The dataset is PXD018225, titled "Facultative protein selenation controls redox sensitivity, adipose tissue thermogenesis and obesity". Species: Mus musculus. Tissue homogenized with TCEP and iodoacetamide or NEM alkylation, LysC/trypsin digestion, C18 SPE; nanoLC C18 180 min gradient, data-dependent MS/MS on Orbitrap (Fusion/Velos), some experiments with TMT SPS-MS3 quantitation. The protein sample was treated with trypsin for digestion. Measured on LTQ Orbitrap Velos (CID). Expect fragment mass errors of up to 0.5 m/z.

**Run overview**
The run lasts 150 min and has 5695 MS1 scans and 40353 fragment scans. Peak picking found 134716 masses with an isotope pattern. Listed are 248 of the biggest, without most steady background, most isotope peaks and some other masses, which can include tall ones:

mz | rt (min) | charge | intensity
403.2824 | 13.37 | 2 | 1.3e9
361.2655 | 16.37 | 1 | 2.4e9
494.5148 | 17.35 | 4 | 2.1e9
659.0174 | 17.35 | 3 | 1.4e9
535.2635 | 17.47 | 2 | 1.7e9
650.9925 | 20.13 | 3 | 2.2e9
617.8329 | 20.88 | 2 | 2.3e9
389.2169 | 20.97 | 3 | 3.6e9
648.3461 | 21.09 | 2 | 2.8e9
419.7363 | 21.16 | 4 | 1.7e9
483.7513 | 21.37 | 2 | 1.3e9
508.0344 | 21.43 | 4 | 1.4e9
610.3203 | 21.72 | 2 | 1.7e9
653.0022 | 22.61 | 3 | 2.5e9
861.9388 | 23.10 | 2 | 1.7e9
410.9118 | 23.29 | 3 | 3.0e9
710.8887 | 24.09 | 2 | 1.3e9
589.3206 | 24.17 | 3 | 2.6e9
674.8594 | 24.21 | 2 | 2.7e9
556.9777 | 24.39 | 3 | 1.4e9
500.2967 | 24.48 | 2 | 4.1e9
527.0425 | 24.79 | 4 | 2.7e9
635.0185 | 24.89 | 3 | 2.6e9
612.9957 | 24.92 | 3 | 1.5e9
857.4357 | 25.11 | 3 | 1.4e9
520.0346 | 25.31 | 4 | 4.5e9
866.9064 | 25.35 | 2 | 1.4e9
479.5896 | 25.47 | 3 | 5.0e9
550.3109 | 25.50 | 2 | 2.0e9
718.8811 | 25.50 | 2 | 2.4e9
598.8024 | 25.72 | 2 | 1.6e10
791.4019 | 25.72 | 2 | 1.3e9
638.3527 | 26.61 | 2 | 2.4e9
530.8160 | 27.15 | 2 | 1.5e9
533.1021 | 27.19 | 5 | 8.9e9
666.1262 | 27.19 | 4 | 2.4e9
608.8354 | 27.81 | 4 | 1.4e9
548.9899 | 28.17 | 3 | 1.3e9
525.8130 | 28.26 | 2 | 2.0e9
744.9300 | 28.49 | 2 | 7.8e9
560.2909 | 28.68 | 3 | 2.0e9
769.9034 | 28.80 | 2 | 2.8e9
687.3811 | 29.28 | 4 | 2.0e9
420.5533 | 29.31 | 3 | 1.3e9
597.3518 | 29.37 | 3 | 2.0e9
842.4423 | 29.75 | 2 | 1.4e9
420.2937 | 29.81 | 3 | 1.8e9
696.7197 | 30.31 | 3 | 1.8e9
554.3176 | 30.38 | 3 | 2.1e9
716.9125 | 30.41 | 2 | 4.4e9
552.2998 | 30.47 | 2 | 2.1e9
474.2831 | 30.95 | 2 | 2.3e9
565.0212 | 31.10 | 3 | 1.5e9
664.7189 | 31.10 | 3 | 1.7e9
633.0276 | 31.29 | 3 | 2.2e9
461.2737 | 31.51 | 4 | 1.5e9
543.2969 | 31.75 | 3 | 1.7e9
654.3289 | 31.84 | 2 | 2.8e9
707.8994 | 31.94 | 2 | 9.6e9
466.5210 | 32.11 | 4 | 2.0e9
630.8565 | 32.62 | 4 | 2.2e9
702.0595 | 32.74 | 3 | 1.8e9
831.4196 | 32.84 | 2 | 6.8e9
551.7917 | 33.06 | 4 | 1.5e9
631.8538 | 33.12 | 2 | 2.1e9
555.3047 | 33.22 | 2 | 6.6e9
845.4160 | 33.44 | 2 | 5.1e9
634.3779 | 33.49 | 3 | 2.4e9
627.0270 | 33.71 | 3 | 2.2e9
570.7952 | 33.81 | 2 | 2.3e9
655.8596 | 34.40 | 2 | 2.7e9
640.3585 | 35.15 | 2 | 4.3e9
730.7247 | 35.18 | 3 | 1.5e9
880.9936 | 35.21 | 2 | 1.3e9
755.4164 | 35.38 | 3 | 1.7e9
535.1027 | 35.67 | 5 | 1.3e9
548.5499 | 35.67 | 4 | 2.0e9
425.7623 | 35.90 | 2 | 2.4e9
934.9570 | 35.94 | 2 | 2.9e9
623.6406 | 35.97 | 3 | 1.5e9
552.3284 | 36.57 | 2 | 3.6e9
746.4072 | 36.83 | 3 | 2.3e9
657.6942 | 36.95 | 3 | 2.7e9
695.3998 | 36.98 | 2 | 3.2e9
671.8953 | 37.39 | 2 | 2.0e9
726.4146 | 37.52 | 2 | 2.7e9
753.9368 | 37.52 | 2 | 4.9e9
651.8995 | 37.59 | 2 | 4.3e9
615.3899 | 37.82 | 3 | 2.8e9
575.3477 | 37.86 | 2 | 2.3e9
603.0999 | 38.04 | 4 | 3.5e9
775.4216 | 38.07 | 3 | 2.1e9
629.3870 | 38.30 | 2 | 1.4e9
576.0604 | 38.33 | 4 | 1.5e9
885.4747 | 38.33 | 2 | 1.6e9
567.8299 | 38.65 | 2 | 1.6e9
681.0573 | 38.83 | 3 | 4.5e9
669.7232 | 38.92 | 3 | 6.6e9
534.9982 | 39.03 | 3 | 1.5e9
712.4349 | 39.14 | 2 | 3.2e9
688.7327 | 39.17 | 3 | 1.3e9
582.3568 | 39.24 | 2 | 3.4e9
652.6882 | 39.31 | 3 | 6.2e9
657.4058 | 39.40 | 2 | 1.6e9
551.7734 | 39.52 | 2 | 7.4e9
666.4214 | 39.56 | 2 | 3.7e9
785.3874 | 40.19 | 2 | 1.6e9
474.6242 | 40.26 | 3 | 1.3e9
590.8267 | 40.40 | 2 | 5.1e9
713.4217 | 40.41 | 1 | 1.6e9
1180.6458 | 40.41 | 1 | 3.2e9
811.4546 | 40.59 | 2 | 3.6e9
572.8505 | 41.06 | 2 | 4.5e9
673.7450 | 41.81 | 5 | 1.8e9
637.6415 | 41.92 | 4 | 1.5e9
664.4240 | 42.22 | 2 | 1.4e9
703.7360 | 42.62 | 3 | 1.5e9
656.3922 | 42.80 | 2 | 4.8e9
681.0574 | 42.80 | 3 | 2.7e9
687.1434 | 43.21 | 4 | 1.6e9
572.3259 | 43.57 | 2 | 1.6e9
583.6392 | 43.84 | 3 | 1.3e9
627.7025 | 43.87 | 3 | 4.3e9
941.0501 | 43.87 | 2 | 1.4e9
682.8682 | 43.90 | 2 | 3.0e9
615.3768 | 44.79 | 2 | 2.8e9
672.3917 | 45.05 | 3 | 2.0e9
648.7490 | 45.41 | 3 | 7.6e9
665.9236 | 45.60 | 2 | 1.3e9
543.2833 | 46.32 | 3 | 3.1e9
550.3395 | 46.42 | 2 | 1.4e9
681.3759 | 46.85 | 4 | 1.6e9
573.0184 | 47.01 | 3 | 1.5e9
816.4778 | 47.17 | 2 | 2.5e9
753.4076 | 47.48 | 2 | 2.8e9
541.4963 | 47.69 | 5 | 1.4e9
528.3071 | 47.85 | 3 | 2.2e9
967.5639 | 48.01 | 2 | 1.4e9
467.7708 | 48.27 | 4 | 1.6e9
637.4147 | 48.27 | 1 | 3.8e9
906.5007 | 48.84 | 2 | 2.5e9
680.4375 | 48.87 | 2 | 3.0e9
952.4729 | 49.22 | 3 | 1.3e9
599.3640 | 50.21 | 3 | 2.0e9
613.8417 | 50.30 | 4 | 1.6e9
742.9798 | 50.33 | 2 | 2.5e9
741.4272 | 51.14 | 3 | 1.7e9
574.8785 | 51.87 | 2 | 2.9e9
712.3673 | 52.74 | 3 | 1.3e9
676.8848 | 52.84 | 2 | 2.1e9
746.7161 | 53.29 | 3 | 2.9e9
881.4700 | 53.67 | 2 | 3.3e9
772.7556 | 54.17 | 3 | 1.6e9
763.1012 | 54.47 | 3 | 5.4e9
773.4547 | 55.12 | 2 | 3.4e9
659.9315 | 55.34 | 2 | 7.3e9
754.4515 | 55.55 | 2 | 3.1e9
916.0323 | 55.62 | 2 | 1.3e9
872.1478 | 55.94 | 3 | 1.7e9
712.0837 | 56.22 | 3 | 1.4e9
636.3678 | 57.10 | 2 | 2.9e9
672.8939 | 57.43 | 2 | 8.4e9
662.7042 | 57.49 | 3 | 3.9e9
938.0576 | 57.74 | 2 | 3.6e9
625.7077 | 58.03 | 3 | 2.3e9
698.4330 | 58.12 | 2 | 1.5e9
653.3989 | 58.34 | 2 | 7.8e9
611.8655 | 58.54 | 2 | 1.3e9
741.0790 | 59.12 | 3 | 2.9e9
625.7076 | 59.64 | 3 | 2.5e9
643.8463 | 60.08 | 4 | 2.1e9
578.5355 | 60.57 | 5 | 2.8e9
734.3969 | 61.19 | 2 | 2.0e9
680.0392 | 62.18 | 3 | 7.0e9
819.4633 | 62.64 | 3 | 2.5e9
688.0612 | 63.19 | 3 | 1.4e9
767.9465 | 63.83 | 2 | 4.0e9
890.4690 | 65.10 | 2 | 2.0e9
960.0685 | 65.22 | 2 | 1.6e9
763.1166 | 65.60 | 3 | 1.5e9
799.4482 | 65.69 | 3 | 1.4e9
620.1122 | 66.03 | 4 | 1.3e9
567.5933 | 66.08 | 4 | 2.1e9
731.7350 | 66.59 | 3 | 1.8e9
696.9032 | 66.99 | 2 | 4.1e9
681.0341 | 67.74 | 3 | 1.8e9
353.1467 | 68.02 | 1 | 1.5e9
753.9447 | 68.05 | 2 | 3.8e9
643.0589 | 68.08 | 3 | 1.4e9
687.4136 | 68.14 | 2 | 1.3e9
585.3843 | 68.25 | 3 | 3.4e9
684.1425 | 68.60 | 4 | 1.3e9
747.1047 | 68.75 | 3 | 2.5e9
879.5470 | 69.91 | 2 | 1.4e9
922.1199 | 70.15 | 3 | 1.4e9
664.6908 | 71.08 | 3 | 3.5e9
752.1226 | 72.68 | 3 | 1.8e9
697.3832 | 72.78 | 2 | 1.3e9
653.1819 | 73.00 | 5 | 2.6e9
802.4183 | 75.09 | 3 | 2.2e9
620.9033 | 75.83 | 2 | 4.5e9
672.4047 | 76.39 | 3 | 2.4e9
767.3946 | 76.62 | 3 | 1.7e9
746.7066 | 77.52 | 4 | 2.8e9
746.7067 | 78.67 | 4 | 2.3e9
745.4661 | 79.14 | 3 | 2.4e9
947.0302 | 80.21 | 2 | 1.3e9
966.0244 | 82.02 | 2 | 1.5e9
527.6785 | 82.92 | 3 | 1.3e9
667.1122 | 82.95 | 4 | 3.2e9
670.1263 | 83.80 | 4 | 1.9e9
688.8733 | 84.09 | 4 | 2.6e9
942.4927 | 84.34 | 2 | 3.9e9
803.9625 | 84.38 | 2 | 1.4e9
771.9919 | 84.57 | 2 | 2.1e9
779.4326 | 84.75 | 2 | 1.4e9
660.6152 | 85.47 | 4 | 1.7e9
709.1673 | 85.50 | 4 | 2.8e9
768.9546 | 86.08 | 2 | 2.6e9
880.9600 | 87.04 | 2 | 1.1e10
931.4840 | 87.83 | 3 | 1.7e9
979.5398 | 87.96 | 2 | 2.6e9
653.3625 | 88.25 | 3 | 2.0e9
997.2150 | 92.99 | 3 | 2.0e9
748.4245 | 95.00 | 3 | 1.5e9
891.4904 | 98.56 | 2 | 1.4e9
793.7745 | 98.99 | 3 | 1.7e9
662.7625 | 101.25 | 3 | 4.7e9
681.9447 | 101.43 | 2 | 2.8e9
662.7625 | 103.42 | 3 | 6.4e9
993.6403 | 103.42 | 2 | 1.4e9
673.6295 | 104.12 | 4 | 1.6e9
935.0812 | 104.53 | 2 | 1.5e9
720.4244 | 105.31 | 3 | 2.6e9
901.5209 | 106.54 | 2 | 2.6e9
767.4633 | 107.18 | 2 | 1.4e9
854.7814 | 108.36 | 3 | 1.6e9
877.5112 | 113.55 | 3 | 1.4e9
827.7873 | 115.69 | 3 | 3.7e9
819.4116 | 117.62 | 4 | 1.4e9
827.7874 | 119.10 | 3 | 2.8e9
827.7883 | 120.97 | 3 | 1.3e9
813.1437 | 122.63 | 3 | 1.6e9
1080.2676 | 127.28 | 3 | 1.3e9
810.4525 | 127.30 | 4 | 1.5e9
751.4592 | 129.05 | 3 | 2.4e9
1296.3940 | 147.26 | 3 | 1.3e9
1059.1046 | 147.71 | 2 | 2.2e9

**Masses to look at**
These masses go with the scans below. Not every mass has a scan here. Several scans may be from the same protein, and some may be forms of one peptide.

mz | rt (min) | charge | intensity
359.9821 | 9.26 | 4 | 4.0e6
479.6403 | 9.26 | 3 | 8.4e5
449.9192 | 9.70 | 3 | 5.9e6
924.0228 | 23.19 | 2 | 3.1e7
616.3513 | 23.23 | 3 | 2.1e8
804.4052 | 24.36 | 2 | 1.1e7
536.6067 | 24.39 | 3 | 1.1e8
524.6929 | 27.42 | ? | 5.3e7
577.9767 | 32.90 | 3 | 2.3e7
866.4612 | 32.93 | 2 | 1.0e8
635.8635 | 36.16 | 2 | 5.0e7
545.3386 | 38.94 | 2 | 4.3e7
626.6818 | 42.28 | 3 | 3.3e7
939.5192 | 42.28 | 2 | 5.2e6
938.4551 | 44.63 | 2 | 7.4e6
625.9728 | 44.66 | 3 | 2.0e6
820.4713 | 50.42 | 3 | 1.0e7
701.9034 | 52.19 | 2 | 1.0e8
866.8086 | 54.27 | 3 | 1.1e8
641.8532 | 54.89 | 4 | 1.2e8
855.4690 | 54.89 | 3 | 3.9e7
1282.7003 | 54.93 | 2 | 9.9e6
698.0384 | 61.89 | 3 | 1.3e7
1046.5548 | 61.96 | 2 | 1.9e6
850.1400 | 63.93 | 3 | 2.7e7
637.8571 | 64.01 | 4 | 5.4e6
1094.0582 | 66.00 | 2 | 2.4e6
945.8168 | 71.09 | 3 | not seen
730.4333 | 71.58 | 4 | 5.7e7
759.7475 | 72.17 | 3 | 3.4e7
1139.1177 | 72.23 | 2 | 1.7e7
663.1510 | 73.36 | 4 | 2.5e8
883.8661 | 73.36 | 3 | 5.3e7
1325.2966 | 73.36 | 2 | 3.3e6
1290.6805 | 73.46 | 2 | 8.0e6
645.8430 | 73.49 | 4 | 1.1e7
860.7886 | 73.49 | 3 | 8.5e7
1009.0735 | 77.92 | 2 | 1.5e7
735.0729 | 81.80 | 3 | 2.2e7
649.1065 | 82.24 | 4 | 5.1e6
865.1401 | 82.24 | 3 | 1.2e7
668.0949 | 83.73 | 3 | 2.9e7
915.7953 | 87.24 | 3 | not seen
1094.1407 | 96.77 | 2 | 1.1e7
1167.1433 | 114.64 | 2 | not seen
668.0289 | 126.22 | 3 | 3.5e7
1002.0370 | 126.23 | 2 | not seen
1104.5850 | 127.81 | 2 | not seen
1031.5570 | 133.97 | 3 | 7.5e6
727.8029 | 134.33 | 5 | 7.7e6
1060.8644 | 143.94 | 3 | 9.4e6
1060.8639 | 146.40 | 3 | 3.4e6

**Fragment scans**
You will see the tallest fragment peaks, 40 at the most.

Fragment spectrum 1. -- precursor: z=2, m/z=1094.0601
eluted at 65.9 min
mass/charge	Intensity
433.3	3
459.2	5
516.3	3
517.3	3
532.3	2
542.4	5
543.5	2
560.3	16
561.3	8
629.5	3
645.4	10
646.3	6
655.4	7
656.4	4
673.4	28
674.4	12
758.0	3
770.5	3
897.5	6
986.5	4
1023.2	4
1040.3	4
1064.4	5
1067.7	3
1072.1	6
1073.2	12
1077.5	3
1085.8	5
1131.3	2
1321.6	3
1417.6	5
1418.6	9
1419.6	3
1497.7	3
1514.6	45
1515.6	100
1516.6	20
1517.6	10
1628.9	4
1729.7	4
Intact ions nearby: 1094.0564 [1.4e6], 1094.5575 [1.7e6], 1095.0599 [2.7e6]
Sequences that fit:
1. (tmt)-GATTLPPPSVMMEEVNER (prob. 0.90)
Fragment matches: 1514.6: y13, 673.4: b5, 560.3: b4, 674.4: b5 13C, 645.4: a5, 561.3: b4 13C, 655.4: b5-H2O, 646.3: y5, 542.4: b4-H2O, 459.2: b3, 1417.6: y12, 770.5: b6, 1497.7: y13-NH3, 758.0: y13++, 532.3: a4, 543.5: b4-H2O 13C

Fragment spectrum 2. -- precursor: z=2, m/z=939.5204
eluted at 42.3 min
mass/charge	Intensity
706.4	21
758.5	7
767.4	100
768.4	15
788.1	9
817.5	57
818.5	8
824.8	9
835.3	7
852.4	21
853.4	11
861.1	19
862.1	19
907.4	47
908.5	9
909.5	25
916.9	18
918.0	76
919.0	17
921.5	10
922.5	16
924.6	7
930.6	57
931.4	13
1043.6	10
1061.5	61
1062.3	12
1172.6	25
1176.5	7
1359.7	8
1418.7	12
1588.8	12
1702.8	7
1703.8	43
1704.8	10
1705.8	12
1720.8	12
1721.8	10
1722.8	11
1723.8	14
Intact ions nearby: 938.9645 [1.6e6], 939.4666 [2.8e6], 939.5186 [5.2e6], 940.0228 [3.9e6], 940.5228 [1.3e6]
Sequences that fit:
1. (tmt)-DK(tmt)DLIESLSEDR (prob. 0.99)
Fragment matches: 767.4: y11++, 1061.5: y9, 817.5: b3, 930.6: precursor-H2O++, 1703.8: b11, 1172.6: b6, 852.4: b11++, 706.4: y6, 1062.3: y9 13C, 1588.8: b10, 1043.6: b5, 1704.8: b11 13C, 818.5: b3 13C, 1176.5: y10, 835.3: y7, 758.5: y11-H2O++

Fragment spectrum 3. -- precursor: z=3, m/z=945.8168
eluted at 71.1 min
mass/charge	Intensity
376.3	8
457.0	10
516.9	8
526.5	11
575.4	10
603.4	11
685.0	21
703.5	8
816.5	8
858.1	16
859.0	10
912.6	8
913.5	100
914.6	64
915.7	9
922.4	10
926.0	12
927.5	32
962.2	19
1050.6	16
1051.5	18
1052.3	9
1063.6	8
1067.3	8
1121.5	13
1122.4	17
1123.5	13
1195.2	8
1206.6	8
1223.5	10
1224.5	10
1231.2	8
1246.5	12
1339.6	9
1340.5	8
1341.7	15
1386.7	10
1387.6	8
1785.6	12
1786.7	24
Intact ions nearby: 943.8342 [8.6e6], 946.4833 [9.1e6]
Sequences that fit:
1. (tmt)-DWC(nem)YEATYSQLAHPIQQAK(tmt) (prob. 0.99)
Fragment matches: 913.5: y6, 914.6: y6 13C, 962.2: b13++, 1051.5: b5, 1122.4: b6, 1050.6: y7, 1123.5: b6 13C, 1121.5: y8, 1246.5: y18++, 1785.6: b12, 1223.5: b7, 1386.7: b8, 922.4: b4, 575.4: y3, 1052.3: b5 13C, 1067.3: b15++, 1195.2: b17++, 376.3: y1, 816.5: y5, 703.5: y4, 516.9: y7-H2O++, 1387.6: b8 13C

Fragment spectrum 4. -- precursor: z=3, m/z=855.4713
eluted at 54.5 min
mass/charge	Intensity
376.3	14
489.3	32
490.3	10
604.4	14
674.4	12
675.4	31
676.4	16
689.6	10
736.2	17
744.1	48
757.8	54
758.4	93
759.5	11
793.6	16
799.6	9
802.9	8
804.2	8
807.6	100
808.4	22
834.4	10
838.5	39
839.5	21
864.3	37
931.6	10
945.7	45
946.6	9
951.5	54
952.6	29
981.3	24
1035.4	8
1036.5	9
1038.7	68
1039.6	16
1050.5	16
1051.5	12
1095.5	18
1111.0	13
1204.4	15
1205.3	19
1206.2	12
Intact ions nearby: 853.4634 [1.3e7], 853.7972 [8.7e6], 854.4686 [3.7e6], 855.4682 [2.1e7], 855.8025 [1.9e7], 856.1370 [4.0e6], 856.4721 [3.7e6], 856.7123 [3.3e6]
Sequences that fit:
1. (tmt)-DK(tmt)FNEC(nem)GHVLYADIK(tmt) (prob. 0.99)
Fragment matches: 807.6: b9++, 1038.7: b13++, 757.8: b8++, 951.5: y6, 945.7: b11++, 838.5: y5, 864.3: b10++, 489.3: y2, 675.4: y4, 952.6: y6 13C, 981.3: b12++, 839.5: y5 13C, 1095.5: b14++, 676.4: y4 13C, 1050.5: y7, 604.4: y3, 376.3: y1, 1111.0: y14++, 674.4: a2, 1051.5: y7 13C, 490.3: y2 13C, 689.6: b7++

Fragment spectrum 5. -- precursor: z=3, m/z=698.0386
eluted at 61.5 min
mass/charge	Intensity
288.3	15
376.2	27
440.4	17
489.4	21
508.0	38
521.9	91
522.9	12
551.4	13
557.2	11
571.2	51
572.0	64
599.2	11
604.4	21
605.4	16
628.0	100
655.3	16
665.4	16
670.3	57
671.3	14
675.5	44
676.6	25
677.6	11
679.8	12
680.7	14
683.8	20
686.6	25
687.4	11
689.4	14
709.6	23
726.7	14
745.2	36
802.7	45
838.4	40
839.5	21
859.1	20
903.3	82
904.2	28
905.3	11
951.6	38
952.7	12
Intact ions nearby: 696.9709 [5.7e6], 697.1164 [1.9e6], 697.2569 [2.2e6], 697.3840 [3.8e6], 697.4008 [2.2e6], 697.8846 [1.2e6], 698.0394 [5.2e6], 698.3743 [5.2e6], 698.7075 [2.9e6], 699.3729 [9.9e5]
Compared with scan 4, the neutral mass is about 472.30 Da lighter. The peaks in common include that scan's y1, y2, y3, y4, y5 and y6. Moved by the same mass, divided by the ion's charge: scan 4's b8++ to 521.9 (b6++ here), b9++ to 571.2 (b7++ here), b10++ to 628.0 (b8++ here), b11++ to 709.6 (b9++ here), b12++ to 745.2 (b10++ here).
Sequences that fit:
1. (tmt)-FNEC(nem)GHVLYADIK(tmt) (prob. 0.99)
Fragment matches: 628.0: b8++, 521.9: b6++, 571.2: b7++, 802.7: b11++, 675.5: y4, 838.4: y5, 951.6: y6, 745.2: b10++, 376.2: y1, 676.6: y4 13C, 709.6: b9++, 839.5: y5 13C, 489.4: y2, 604.4: y3, 859.1: b12++, 952.7: y6 13C

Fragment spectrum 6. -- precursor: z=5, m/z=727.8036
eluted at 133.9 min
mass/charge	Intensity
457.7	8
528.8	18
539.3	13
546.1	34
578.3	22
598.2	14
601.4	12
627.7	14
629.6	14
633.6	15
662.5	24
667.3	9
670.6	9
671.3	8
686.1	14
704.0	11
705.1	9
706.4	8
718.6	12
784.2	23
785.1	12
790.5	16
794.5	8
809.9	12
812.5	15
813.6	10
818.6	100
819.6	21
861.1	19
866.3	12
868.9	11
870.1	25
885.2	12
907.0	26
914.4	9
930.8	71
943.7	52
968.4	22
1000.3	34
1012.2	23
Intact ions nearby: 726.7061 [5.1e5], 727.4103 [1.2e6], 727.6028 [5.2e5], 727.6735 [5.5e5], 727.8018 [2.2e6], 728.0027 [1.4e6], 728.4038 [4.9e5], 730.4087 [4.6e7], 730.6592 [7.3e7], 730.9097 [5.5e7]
Sequences that fit:
1. (tmt)-GSVQMLADFGPHGVLFLPQK(tmt)PFFTDGTLR isolated at M+1 (prob. 0.90)
Fragment matches: 818.6: y12++, 930.8: y23+++, 943.7: b16++, 1000.3: b17++, 907.0: y22+++, 870.1: b15++, 662.5: y6, 1012.2: y25+++, 968.4: y24+++, 861.1: b15-H2O++ or b20+++, 601.4: b4, 670.6: y15+++, 794.5: y19-H2O+++

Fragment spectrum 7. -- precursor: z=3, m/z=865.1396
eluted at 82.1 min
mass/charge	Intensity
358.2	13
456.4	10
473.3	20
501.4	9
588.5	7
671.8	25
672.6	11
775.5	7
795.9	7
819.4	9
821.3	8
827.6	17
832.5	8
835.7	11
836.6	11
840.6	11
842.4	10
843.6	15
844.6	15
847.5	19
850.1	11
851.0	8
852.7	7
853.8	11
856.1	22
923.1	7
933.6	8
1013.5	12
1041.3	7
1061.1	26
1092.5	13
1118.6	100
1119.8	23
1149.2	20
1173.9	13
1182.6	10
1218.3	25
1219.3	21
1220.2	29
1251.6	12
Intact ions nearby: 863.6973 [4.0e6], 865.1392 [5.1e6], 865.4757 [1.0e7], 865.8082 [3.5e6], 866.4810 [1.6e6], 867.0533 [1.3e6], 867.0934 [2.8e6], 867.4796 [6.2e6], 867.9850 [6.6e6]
Sequences that fit:
1. (tmt)-QPLYEFEDC(nem)LGGGK(tmt)PK(tmt) (prob. 0.90)
Fragment matches: 1118.6: y15++, 1061.1: b14++ or y14-H2O++, 671.8: y8++, 473.3: y2, 358.2: b1, 1013.5: y13++, 1251.6: b8, 853.8: b12++, 842.4: b5-H2O, 501.4: y6++, 832.5: a5, 923.1: y12-H2O++

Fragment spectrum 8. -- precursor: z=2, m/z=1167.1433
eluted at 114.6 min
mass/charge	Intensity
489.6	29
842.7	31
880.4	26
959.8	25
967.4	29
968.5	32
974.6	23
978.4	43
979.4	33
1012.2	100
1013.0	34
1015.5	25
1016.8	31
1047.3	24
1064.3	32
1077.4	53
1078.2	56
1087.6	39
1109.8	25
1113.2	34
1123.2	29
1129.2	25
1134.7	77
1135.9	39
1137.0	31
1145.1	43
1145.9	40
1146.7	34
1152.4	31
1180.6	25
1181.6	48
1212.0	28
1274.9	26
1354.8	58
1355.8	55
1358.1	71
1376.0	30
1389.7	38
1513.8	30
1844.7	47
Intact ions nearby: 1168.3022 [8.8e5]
Sequences that fit:
1. (tmt)-NGYSC(nem)VPVALAEGLDIK(tmt) isolated at M+1 (prob. 0.70)
Fragment matches: 1354.8: y11, 1355.8: y11 13C, 978.4: b6, 1087.6: y8, 979.4: b6 13C, 1047.3: a7, 974.6: y7

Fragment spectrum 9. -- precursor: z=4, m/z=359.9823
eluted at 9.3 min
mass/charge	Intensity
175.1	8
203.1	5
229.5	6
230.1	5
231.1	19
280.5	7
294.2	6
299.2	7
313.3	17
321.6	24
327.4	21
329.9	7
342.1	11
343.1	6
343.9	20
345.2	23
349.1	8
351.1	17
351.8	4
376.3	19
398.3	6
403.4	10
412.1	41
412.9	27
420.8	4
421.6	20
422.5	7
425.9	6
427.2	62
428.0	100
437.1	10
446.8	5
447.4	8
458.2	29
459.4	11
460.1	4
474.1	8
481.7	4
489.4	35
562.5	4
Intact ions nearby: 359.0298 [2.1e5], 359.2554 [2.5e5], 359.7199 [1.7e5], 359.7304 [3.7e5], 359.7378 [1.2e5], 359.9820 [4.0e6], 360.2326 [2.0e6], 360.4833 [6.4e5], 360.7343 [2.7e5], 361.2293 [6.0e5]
Sequences that fit:
1. (tmt)-K(tmt)VHRPWR (prob. 0.95)
Fragment matches: 412.1: b3++, 458.2: y3, 327.4: b4+++, 343.9: b2++, 376.3: y5++, 459.4: y3 13C, 175.1: y1, 425.9: y6++

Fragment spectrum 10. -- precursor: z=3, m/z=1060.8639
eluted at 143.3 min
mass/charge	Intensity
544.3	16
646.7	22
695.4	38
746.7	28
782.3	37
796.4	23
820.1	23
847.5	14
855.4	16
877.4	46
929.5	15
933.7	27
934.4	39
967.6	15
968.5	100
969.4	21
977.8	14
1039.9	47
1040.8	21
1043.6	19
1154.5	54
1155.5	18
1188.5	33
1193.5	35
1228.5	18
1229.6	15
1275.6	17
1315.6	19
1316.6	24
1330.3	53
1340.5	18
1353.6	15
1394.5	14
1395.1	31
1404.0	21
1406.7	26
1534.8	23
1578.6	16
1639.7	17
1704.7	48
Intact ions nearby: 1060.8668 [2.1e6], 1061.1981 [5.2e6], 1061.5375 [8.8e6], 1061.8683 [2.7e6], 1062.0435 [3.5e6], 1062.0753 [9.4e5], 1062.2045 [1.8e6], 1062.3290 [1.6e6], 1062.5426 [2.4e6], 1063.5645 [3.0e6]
Sequences that fit:
1. (tmt)-VYDTQLENVEAFGGLSDFC(nem)NTFK(tmt) (prob. 0.60)
Fragment matches: 877.4: b14++, 746.7: b11++, 933.7: b15++, 820.1: b12++, 1315.6: y8, 1228.5: y7, 1229.6: y7 13C

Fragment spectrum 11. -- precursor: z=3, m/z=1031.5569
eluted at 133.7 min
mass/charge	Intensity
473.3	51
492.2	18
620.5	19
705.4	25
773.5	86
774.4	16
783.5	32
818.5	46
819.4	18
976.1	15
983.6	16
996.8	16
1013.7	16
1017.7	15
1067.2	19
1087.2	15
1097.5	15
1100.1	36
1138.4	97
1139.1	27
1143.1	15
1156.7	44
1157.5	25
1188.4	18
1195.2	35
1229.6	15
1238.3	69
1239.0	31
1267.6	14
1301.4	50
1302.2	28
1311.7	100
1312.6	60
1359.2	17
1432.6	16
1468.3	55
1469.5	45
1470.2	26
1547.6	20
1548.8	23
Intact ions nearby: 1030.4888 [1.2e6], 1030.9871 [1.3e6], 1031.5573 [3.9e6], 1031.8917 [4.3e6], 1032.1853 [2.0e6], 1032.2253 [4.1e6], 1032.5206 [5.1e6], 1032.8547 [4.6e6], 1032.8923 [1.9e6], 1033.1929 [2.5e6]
Sequences that fit:
1. (tmt)-FDNVLPVSLAFDK(tmt)C(nem)TAC(nem)SPK(tmt) (prob. 0.99)
Fragment matches: 1138.4: y15++, 773.5: y8++, 473.3: y2, 1301.4: y18++, 818.5: b5, 705.4: b4, 1067.2: b14++, 819.4: b5 13C, 492.2: b2, 996.8: y12++, 1267.6: b17++

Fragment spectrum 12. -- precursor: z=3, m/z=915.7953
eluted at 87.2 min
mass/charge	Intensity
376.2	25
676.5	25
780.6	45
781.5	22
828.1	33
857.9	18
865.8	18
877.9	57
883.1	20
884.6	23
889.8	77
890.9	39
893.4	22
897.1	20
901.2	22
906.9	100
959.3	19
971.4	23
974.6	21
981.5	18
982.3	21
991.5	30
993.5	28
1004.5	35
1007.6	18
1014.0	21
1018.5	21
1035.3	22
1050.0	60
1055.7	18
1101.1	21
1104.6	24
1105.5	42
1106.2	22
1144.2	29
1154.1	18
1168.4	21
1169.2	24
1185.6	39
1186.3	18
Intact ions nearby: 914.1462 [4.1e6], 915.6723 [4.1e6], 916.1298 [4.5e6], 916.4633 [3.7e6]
Sequences that fit:
1. (tmt)-LPGGQWIYMSDNYTDVNGEK(tmt) (prob. 0.90)
Fragment matches: 877.9: b13++, 1185.6: b19++, 991.5: y7, 676.5: y4, 376.2: y1, 1035.3: b16++, 883.1: y13++, 981.5: b7

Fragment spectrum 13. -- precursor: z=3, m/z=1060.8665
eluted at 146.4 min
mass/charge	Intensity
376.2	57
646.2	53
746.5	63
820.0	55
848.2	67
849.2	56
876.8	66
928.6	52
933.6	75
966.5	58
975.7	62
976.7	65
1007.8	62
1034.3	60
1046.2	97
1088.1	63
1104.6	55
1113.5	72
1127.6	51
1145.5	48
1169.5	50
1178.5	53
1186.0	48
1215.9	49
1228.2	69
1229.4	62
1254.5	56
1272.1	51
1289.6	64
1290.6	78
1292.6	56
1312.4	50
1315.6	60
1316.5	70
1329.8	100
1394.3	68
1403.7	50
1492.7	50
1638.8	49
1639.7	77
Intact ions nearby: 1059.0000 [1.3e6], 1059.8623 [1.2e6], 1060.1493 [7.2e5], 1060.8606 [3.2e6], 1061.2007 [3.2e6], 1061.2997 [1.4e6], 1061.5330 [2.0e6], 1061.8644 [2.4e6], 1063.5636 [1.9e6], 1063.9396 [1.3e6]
Sequences that fit:
1. (tmt)-VYDTQLENVEAFGGLSDFC(nem)NTFK(tmt) (prob. 0.90)
Fragment matches: 1329.8: b21++, 933.6: b15++, 1113.5: y6, 1394.3: b22-H2O++, 876.8: b14++, 746.5: b11++, 1034.3: b17++, 1315.6: y8, 966.5: y5, 376.2: y1, 820.0: b12++, 1638.8: b12

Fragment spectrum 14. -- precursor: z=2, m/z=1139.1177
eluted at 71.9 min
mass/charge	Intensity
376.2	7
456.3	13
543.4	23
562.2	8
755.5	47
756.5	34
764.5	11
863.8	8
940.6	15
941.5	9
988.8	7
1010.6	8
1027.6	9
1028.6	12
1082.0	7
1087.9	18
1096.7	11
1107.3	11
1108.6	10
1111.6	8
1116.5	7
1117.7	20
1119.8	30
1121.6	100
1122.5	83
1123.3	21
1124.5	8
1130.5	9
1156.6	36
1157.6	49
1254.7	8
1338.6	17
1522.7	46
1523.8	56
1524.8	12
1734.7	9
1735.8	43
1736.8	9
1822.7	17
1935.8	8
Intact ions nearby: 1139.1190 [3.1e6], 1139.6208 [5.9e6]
Sequences that fit:
1. (tmt)-LLSPDGQSEPPYTTWK(tmt) (prob. 0.99)
Fragment matches: 1121.6: y7, 1122.5: y7 13C, 755.5: b5, 1522.7: y11, 1156.6: b9, 543.4: b3, 940.6: b7, 456.3: b2, 764.5: y4, 941.5: b7 13C, 1027.6: b8, 1734.7: y13, 562.2: y2, 1010.6: b8-NH3, 376.2: y1

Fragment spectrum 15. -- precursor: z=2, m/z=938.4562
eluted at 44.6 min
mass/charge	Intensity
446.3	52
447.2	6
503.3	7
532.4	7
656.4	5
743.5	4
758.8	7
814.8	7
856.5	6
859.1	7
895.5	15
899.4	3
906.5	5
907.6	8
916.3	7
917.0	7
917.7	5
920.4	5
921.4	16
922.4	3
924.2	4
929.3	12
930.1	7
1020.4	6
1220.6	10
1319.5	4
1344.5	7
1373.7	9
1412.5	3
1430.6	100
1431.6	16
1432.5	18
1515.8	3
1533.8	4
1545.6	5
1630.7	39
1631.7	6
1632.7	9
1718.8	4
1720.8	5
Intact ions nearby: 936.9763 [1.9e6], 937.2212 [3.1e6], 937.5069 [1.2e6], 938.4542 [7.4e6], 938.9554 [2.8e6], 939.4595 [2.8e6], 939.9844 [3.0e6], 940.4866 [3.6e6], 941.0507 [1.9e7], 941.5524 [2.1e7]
Sequences that fit:
1. (tmt)-TDPISLSNC(nem)TEDAR (prob. 0.99)
Fragment matches: 1430.6: y12, 446.3: b2, 1630.7: b12, 1431.6: y12 13C, 929.3: precursor-H2O++, 1220.6: y10, 916.3: y7-NH3, 856.5: b6, 1020.4: y8, 447.2: b2 13C, 1631.7: b12 13C, 1545.6: y13, 656.4: b4, 743.5: b5, 1412.5: y12-H2O, 1515.8: b11

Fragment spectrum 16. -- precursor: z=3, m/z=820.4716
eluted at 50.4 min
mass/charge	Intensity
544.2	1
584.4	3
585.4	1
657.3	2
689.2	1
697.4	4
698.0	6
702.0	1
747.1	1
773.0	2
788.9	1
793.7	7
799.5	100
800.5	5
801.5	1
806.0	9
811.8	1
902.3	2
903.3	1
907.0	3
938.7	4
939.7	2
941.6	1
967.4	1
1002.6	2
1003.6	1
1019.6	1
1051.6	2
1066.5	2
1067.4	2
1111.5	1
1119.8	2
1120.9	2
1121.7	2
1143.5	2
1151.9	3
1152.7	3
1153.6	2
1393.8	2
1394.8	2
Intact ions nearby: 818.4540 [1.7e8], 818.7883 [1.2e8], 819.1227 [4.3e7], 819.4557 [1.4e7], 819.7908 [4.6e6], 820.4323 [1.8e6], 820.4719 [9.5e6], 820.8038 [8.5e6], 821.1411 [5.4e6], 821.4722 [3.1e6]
Sequences that fit:
1. (tmt)-EANIYM(ox)VPQNIK(tmt)PALQR (prob. 0.90)
Fragment matches: 697.4: y10++, 938.7: b12++, 584.4: y5, 1066.5: b7, 657.3: b4, 1067.4: b7 13C, 585.4: y5 13C

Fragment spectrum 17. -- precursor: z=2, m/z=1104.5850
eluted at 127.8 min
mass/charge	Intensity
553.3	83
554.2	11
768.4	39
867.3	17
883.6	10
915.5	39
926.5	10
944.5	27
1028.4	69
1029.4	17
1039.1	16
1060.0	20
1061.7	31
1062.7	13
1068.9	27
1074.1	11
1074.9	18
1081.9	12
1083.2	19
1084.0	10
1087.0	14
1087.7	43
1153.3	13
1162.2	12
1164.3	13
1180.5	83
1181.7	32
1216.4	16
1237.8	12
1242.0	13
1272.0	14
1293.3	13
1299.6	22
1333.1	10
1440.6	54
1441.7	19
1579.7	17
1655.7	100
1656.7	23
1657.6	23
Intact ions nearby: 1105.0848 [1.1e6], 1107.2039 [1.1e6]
Sequences that fit:
1. (tmt)-EFFN(deam)FLPLSSQDPAPIR (prob. 0.90)
Fragment matches: 1655.7: b12, 1180.5: y11, 553.3: y5, 1028.4: b6, 1440.6: y13, 915.5: b5, 768.4: b4, 1656.7: b12 13C, 1441.7: y13 13C, 1029.4: b6 13C, 554.2: y5 13C, 883.6: y8

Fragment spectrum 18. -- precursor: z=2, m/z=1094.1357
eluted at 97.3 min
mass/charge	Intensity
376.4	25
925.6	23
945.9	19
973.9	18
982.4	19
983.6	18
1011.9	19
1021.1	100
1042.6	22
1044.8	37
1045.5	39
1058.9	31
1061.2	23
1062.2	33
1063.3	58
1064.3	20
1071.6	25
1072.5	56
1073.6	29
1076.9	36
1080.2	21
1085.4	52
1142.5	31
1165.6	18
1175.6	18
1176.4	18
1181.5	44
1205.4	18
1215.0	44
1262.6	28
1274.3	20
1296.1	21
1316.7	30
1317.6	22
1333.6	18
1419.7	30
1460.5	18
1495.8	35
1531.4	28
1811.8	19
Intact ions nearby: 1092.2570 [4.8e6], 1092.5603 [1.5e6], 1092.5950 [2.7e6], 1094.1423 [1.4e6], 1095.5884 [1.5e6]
Sequences that fit: unidentified

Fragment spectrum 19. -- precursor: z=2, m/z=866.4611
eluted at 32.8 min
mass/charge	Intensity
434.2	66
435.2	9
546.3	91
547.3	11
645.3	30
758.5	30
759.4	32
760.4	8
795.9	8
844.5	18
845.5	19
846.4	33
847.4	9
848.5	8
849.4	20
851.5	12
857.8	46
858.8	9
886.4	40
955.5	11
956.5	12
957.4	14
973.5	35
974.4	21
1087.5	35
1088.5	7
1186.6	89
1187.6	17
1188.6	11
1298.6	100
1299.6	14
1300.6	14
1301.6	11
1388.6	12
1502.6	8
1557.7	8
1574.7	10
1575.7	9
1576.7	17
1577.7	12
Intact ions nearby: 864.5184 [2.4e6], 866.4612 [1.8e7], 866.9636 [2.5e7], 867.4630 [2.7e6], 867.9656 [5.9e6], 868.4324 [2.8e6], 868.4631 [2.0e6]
Sequences that fit:
1. (tmt)-NSDVLQSPLDSTAR (prob. 0.99)
Fragment matches: 1298.6: b10, 546.3: b3, 1186.6: y11, 434.2: y4, 857.8: precursor-H2O++, 886.4: b6, 1087.5: y10, 973.5: b7, 846.4: y8, 759.4: y7, 758.5: b5, 645.3: b4, 1187.6: y11 13C, 957.4: y9-NH3, 1299.6: b10 13C, 1388.6: y13, 956.5: b7-NH3 or y9-H2O, 547.3: b3 13C, 955.5: b7-H2O, 847.4: y8 13C, 435.2: y4 13C, 1557.7: b13, 760.4: y7 13C, 1088.5: y10 13C

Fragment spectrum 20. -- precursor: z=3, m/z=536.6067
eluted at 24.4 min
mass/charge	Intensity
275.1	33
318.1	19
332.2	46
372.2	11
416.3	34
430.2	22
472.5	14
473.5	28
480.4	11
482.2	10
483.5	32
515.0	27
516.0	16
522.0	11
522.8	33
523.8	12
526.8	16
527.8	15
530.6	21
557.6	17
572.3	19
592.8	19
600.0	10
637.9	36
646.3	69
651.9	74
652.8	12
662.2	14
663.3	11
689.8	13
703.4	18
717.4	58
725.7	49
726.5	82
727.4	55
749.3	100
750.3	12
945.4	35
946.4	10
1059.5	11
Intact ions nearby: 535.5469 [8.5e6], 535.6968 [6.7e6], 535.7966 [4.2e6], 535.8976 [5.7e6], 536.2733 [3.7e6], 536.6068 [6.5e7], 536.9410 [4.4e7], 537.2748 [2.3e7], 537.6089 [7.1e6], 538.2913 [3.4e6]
Sequences that fit:
1. (tmt)-YRNPVSQC(nem)MR (prob. 0.99)
Fragment matches: 749.3: y5, 651.9: b8++, 717.4: b9++, 332.2: b3++, 945.4: y7, 275.1: b2++, 473.5: y7++, 430.2: b5++, 662.2: y4, 750.3: y5 13C, 1059.5: y8

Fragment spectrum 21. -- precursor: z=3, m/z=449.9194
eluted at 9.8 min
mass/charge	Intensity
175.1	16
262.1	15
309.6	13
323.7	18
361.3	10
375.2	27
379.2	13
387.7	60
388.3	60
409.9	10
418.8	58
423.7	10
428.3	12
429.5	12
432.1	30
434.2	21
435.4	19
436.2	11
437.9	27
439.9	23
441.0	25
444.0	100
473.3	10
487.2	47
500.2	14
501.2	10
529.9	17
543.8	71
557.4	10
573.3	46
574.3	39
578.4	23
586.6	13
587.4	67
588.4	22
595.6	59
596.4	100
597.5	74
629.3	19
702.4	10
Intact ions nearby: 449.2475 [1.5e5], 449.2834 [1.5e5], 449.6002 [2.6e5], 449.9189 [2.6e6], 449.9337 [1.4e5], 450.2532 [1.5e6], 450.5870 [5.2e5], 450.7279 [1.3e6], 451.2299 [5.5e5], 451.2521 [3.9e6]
Sequences that fit:
1. (tmt)-MREQQALSR (prob. 0.99)
Fragment matches: 444.0: precursor-H2O+++, 543.8: b7++, 587.4: b8++, 387.7: b4++, 487.2: b6++, 375.2: y3, 578.4: b8-H2O++, 629.3: b3-NH3, 323.7: b3++, 175.1: y1, 262.1: y2, 500.2: b2-NH3, 702.4: y6, 361.3: b1

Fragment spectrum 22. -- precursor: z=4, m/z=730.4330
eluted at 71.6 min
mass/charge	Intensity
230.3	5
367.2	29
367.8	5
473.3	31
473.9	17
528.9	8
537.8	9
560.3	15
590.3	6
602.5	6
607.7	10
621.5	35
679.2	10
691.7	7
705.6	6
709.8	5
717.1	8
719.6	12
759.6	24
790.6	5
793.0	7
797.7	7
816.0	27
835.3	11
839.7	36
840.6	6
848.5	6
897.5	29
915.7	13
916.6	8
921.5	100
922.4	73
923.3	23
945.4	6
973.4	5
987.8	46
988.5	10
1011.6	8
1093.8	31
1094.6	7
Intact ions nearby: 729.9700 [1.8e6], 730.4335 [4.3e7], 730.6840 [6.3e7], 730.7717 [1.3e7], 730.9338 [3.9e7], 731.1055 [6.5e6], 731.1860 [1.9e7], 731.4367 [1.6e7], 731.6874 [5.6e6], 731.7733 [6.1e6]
Sequences that fit:
1. (tmt)-WILQNK(tmt)PVFMEEPDK(tmt)K(tmt) (prob. 0.99)
Fragment matches: 987.8: b12++, 839.7: y10++, 621.5: b6++, 1093.8: b14++, 473.3: y4++, 367.2: y2++, 560.3: y10+++, 719.6: b8++, 835.3: y15+++, 679.2: y11+++, 537.8: y5++, 717.1: y12+++, 797.7: y14+++, 793.0: b9++, 945.4: y4, 602.5: y6++, 848.5: y3

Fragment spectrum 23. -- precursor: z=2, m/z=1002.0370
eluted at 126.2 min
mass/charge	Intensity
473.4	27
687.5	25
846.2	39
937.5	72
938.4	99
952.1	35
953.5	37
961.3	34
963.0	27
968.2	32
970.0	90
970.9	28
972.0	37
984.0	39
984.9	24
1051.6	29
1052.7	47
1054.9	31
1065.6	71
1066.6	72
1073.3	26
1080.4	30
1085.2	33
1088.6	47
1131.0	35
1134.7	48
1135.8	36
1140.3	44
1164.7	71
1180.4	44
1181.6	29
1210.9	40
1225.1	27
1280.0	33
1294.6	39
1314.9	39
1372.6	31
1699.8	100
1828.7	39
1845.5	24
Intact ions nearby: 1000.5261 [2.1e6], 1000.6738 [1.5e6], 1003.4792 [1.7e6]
Sequences that fit:
1. (tmt)-AYN(deam)MLDIIHAVIDER (prob. 0.30)
Fragment matches: 1699.8: b13, 938.4: b6, 1065.6: y9, 1164.7: b8, 1180.4: y10, 1828.7: b14, 1372.6: b10, 1051.6: b7

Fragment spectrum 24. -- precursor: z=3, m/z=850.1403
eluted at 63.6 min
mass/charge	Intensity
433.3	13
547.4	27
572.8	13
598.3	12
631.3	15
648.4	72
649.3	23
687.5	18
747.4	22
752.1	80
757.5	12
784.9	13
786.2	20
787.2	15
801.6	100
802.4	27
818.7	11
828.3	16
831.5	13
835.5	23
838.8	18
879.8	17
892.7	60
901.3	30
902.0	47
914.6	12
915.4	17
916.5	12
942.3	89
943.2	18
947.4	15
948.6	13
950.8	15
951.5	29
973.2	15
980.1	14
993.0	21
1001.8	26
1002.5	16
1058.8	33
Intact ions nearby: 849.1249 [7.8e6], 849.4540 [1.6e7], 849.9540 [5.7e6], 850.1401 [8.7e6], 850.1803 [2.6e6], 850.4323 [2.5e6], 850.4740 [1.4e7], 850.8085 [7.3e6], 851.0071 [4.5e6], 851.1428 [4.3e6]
Sequences that fit:
1. (tmt)-RPDFAVSGQWEVVTVTNGK(tmt) (prob. 0.99)
Fragment matches: 801.6: b12++, 752.1: b11++, 648.4: y4, 902.0: b14++, 1058.8: b17++, 951.5: b15++, 547.4: y3, 1001.8: b16++, 649.3: y4 13C, 747.4: y5, 687.5: b10++, 915.4: b6, 1002.5: b7, 947.4: y7, 631.3: y4-NH3, 831.5: y6-NH3, 433.3: y2, 598.3: b3, 916.5: b6 13C

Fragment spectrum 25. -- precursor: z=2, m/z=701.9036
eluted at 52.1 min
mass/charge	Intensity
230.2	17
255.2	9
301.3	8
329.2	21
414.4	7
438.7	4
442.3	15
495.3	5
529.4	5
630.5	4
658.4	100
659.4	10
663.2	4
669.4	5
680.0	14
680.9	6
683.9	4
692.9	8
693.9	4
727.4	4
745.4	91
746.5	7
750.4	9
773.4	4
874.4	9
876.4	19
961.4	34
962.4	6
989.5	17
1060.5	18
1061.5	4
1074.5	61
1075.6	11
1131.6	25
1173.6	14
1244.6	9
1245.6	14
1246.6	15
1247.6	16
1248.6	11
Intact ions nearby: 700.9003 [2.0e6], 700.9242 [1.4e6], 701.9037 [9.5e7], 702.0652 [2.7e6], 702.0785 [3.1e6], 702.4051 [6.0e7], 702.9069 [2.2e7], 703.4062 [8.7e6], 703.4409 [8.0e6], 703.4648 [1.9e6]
Sequences that fit:
1. (tmt)-VLSTDMLAAPR (prob. 0.99)
Fragment matches: 658.4: y6, 745.4: b5, 1074.5: y10, 961.4: y9, 1131.6: b9, 329.2: b1, 876.4: b6, 1060.5: b8, 989.5: b7, 442.3: b2, 1075.6: y10 13C, 659.4: y6 13C, 874.4: y8, 692.9: precursor-H2O++, 301.3: a1, 746.5: b5 13C, 962.4: y9 13C, 529.4: b3, 773.4: y7, 727.4: b5-H2O, 1061.5: b8 13C, 630.5: b4

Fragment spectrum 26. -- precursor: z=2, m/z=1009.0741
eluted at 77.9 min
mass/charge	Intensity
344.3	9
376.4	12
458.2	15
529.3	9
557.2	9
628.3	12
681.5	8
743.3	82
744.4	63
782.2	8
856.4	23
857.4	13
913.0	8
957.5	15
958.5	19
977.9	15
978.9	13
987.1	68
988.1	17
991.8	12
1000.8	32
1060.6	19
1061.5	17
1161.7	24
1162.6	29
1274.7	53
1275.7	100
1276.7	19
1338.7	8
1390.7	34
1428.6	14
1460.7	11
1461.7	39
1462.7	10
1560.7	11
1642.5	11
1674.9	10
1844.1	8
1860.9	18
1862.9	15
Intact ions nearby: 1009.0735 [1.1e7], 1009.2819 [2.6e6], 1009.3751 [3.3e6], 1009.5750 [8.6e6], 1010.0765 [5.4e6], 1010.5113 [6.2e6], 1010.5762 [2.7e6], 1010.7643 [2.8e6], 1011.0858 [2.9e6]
Sequences that fit:
1. (tmt)-NNVADITGPIILQTYR (prob. 0.90)
Fragment matches: 743.3: b5, 1274.7: y11, 1000.8: precursor-NH3++, 1161.7: y10, 856.4: b6, 1060.6: y9, 458.2: b2, 957.5: b7, 857.4: b6 13C, 628.3: b4, 1460.7: y13, 344.3: b1, 557.2: b3, 529.3: a3

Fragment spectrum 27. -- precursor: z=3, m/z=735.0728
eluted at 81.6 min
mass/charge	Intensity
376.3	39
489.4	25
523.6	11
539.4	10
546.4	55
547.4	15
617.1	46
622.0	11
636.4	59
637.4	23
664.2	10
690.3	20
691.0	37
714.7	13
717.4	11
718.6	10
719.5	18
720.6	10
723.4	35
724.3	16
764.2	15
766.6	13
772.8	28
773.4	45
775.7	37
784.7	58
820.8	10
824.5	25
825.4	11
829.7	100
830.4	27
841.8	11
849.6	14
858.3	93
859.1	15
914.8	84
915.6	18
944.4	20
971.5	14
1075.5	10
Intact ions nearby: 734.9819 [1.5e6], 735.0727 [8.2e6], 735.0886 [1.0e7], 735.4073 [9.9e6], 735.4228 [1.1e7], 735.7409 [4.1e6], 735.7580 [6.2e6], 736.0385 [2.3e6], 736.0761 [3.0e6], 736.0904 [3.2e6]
Sequences that fit:
1. (tmt)-RPDTSFLWFTSPYK(tmt) (prob. 0.99)
Fragment matches: 914.8: b13++, 636.4: y3, 784.7: b11++, 617.1: b8++, 376.3: y1, 723.4: y4, 824.5: y5, 637.4: y3 13C, 690.3: b9++, 724.3: y4 13C, 971.5: y6, 825.4: y5 13C, 539.4: y2

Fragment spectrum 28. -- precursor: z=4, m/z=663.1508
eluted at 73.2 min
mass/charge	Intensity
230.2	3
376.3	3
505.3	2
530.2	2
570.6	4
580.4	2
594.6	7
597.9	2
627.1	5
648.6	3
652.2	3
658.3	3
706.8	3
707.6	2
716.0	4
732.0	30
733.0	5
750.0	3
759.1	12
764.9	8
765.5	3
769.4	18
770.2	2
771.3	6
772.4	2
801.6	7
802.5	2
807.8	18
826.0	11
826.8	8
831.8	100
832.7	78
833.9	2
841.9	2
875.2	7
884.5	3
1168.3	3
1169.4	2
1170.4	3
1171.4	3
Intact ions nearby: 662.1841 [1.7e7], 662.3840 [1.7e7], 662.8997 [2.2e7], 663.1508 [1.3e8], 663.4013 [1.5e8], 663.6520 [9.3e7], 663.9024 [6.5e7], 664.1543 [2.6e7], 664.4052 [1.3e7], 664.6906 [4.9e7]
Sequences that fit:
1. (tmt)-DGGAQLLFRPLLNK(tmt)YEK(tmt) (prob. 0.99)
Fragment matches: 732.0: y8++, 769.4: y16+++, 759.1: b16+++, 594.6: b9++, 771.3: b6, 570.6: y5++, 884.5: b7, 376.3: y1, 658.3: b5, 530.2: b4, 772.4: b6 13C, 505.3: y2

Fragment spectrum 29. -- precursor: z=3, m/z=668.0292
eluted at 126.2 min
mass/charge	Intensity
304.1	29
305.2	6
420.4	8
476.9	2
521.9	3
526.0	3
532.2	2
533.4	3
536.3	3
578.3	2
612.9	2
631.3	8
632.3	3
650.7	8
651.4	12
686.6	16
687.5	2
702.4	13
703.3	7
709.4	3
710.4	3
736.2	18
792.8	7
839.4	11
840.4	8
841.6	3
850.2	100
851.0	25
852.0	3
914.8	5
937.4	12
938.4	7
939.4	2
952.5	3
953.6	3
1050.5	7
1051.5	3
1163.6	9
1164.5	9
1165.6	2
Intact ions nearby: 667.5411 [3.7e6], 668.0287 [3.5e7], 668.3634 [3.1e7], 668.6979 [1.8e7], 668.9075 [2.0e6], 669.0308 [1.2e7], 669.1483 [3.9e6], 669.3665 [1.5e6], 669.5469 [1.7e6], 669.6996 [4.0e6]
Sequences that fit:
1. (tmt)-AYNMLDIIHAVIDER (prob. 0.99)
Fragment matches: 850.2: b13++, 304.1: y2, 736.2: b11++, 686.6: b10++, 702.4: y6, 937.4: b6, 839.4: y7, 1163.6: b8, 650.7: b9++, 840.4: y7 13C, 420.4: y7++, 631.3: y5, 938.4: b6 13C, 1050.5: b7, 703.3: y6 13C, 533.4: y9++, 1051.5: b7 13C, 709.4: b4, 952.5: y8, 632.3: y5 13C, 578.3: b3, 532.2: y4

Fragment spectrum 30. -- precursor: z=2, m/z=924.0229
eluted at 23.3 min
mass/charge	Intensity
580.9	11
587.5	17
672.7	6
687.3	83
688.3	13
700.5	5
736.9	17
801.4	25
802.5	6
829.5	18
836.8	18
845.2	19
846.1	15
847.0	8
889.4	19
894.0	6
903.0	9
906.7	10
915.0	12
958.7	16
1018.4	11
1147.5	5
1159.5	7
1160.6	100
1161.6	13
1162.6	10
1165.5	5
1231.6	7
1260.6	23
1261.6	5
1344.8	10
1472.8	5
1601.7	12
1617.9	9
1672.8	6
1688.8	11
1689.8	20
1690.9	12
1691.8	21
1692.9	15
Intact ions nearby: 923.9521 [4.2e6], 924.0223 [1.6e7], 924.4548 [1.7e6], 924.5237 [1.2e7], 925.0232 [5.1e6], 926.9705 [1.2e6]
Sequences that fit:
1. (tmt)-K(tmt)LEESDALQEAR (prob. 0.99)
Fragment matches: 1160.6: b6, 687.3: y6, 801.4: a3 or b10++, 1260.6: y11, 889.4: y8, 829.5: b3, 587.5: b1, 736.9: b9++, 958.7: b4, 688.3: y6 13C, 1161.6: b6 13C, 915.0: precursor-H2O++, 1601.7: b10, 1018.4: y9, 580.9: b6++, 1344.8: b8, 1231.6: b7, 1672.8: b11, 700.5: b2, 1147.5: y10, 1472.8: b9, 1261.6: y11 13C

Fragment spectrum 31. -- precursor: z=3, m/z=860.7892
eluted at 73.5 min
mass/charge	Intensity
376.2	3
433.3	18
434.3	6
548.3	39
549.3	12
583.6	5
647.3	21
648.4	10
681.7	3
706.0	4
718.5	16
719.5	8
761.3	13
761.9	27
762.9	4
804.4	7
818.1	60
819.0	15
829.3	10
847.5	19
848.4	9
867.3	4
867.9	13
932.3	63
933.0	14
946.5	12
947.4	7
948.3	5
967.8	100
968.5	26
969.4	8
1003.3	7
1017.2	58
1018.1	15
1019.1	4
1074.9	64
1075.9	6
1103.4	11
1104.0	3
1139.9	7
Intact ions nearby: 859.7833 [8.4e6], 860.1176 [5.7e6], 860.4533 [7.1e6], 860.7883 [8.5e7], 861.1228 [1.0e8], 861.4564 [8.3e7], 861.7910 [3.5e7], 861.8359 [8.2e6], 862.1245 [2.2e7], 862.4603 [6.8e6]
Sequences that fit:
1. (tmt)-ALHEQEIDC(nem)QLVEAVDGK(tmt) (prob. 0.99)
Fragment matches: 967.8: b14++, 1074.9: b16++, 932.3: b13++, 818.1: b11++, 1017.2: b15++, 548.3: y3, 647.3: y4, 847.5: y6, 433.3: y2, 718.5: y5, 761.3: b10++, 549.3: y3 13C, 946.5: y7, 1103.4: b17++, 648.4: y4 13C, 848.4: y6 13C, 719.5: y5 13C, 947.4: y7 13C, 434.3: y2 13C, 867.3: b12++, 376.2: y1

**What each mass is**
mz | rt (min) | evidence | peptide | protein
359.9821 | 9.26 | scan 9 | (tmt)-K(tmt)VHRPWR | Pccb
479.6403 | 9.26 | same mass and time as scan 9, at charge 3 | (tmt)-K(tmt)VHRPWR | Pccb
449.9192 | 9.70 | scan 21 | (tmt)-MREQQALSR | Colgalt1
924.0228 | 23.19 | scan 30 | (tmt)-K(tmt)LEESDALQEAR | Timm44
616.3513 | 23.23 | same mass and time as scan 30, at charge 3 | (tmt)-K(tmt)LEESDALQEAR | Timm44
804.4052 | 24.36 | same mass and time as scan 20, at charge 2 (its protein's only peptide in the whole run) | (tmt)-YRNPVSQC(nem)MR | Tardbp (rests on one peptide)
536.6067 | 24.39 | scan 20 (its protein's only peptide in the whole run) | (tmt)-YRNPVSQC(nem)MR | Tardbp (rests on one peptide)
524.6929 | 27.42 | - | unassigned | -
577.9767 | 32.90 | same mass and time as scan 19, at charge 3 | (tmt)-NSDVLQSPLDSTAR | Colgalt1
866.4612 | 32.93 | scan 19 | (tmt)-NSDVLQSPLDSTAR | Colgalt1
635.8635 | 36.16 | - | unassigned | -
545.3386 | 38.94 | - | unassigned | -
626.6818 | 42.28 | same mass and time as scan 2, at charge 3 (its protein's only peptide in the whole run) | (tmt)-DK(tmt)DLIESLSEDR | Rb1cc1 (rests on one peptide)
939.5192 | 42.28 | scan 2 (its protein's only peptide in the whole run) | (tmt)-DK(tmt)DLIESLSEDR | Rb1cc1 (rests on one peptide)
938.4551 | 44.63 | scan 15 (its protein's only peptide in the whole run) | (tmt)-TDPISLSNC(nem)TEDAR | Optn (rests on one peptide)
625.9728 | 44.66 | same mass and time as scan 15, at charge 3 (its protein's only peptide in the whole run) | (tmt)-TDPISLSNC(nem)TEDAR | Optn (rests on one peptide)
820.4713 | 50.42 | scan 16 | (tmt)-EANIYM(ox)VPQNIK(tmt)PALQR | Dysf
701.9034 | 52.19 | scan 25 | (tmt)-VLSTDMLAAPR | Ralgapa2
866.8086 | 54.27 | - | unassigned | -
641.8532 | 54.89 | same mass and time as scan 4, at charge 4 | (tmt)-DK(tmt)FNEC(nem)GHVLYADIK(tmt) | Hnrnpm
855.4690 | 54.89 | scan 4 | (tmt)-DK(tmt)FNEC(nem)GHVLYADIK(tmt) | Hnrnpm
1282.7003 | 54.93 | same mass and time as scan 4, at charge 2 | (tmt)-DK(tmt)FNEC(nem)GHVLYADIK(tmt) | Hnrnpm
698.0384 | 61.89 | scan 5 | (tmt)-FNEC(nem)GHVLYADIK(tmt) | Hnrnpm
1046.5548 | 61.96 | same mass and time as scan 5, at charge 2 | (tmt)-FNEC(nem)GHVLYADIK(tmt) | Hnrnpm
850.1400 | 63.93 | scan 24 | (tmt)-RPDFAVSGQWEVVTVTNGK(tmt) | Fmo1
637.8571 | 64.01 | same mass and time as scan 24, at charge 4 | (tmt)-RPDFAVSGQWEVVTVTNGK(tmt) | Fmo1
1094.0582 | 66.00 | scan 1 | (tmt)-GATTLPPPSVMMEEVNER | Fmo1
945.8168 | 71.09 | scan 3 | (tmt)-DWC(nem)YEATYSQLAHPIQQAK(tmt) | Timm44
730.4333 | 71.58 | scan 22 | (tmt)-WILQNK(tmt)PVFMEEPDK(tmt)K(tmt) | Ralgapa2
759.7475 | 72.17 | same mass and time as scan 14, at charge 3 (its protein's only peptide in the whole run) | (tmt)-LLSPDGQSEPPYTTWK(tmt) | Noct (rests on one peptide)
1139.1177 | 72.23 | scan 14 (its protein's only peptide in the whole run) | (tmt)-LLSPDGQSEPPYTTWK(tmt) | Noct (rests on one peptide)
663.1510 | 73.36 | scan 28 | (tmt)-DGGAQLLFRPLLNK(tmt)YEK(tmt) | Ano10
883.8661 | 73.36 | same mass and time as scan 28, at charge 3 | (tmt)-DGGAQLLFRPLLNK(tmt)YEK(tmt) | Ano10
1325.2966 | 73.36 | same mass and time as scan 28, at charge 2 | (tmt)-DGGAQLLFRPLLNK(tmt)YEK(tmt) | Ano10
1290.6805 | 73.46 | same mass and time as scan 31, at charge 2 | (tmt)-ALHEQEIDC(nem)QLVEAVDGK(tmt) | Colgalt1
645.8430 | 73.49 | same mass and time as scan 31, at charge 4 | (tmt)-ALHEQEIDC(nem)QLVEAVDGK(tmt) | Colgalt1
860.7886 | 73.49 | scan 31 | (tmt)-ALHEQEIDC(nem)QLVEAVDGK(tmt) | Colgalt1
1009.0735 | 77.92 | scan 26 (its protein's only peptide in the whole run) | (tmt)-NNVADITGPIILQTYR | Ncf1 (rests on one peptide)
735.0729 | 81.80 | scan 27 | (tmt)-RPDTSFLWFTSPYK(tmt) | Dysf
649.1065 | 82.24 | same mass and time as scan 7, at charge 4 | (tmt)-QPLYEFEDC(nem)LGGGK(tmt)PK(tmt) | Atg7
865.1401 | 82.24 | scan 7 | (tmt)-QPLYEFEDC(nem)LGGGK(tmt)PK(tmt) | Atg7
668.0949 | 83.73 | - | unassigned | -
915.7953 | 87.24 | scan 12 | (tmt)-LPGGQWIYMSDNYTDVNGEK(tmt) | Dysf
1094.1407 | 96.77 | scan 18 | unassigned | -
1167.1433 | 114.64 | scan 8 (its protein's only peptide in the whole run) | (tmt)-NGYSC(nem)VPVALAEGLDIK(tmt) isolated at M+1 (uncertain) | Kdm1a, if the peptide is right (rests on one peptide)
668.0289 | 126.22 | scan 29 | (tmt)-AYNMLDIIHAVIDER | Pccb
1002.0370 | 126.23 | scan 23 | (tmt)-AYN(deam)MLDIIHAVIDER (only a guess) | Pccb, if the peptide is right
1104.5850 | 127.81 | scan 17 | (tmt)-EFFN(deam)FLPLSSQDPAPIR | Pccb
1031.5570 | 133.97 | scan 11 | (tmt)-FDNVLPVSLAFDK(tmt)C(nem)TAC(nem)SPK(tmt) | Atg7
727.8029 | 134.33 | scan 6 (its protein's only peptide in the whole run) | (tmt)-GSVQMLADFGPHGVLFLPQK(tmt)PFFTDGTLR isolated at M+1 | Abcd4 (rests on one peptide)
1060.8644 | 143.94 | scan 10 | (tmt)-VYDTQLENVEAFGGLSDFC(nem)NTFK(tmt) (uncertain) | Dysf, if the peptide is right
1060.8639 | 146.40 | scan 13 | (tmt)-VYDTQLENVEAFGGLSDFC(nem)NTFK(tmt) | Dysf

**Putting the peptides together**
- Scans 1 and 24: 2 peptides of Flavin-containing monooxygenase 1 (Fmo1, P50285). These scans cover residues 116-134 and 395-412 of its 532 residues.
- Scans 3 and 30: 2 peptides of Mitochondrial import inner membrane translocase subunit TIM44 (Timm44, O35857). These scans cover residues 90-101 and 341-359 of its 452 residues.
- Scans 4 and 5: 2 peptides of Heterogeneous nuclear ribonucleoprotein M (Hnrnpm, Q9D0E1). These scans cover residues 670-684 of its 729 residues.
- Scans 7 and 11: 2 peptides of Ubiquitin-like modifier-activating enzyme ATG7 (Atg7, Q9D906). These scans cover residues 394-409 and 628-647 of its 698 residues.
- Scans 9, 17 and 29: 3 peptides of Propionyl-CoA carboxylase beta chain, mitochondrial (Pccb, Q99MN9). These scans cover residues 275-291, 315-329 and 528-534 of its 541 residues. Scan 23 may belong here too.
- Scans 12, 13, 16 and 27: 4 peptides of Dysferlin (Dysf, Q9ESD7). These scans cover residues 970-989, 1325-1341, 1514-1536 and 2030-2043 of its 2090 residues. Scan 10 may belong here too.
- Scans 19, 21 and 31: 3 peptides of Procollagen galactosyltransferase 1 (Colgalt1, Q8K297). These scans cover residues 356-373, 589-597 and 601-614 of its 617 residues.
- Scans 22 and 25: 2 peptides of Ral GTPase-activating protein subunit alpha-2 (Ralgapa2, A3KGS3). These scans cover residues 433-448 and 1087-1097 of its 1872 residues.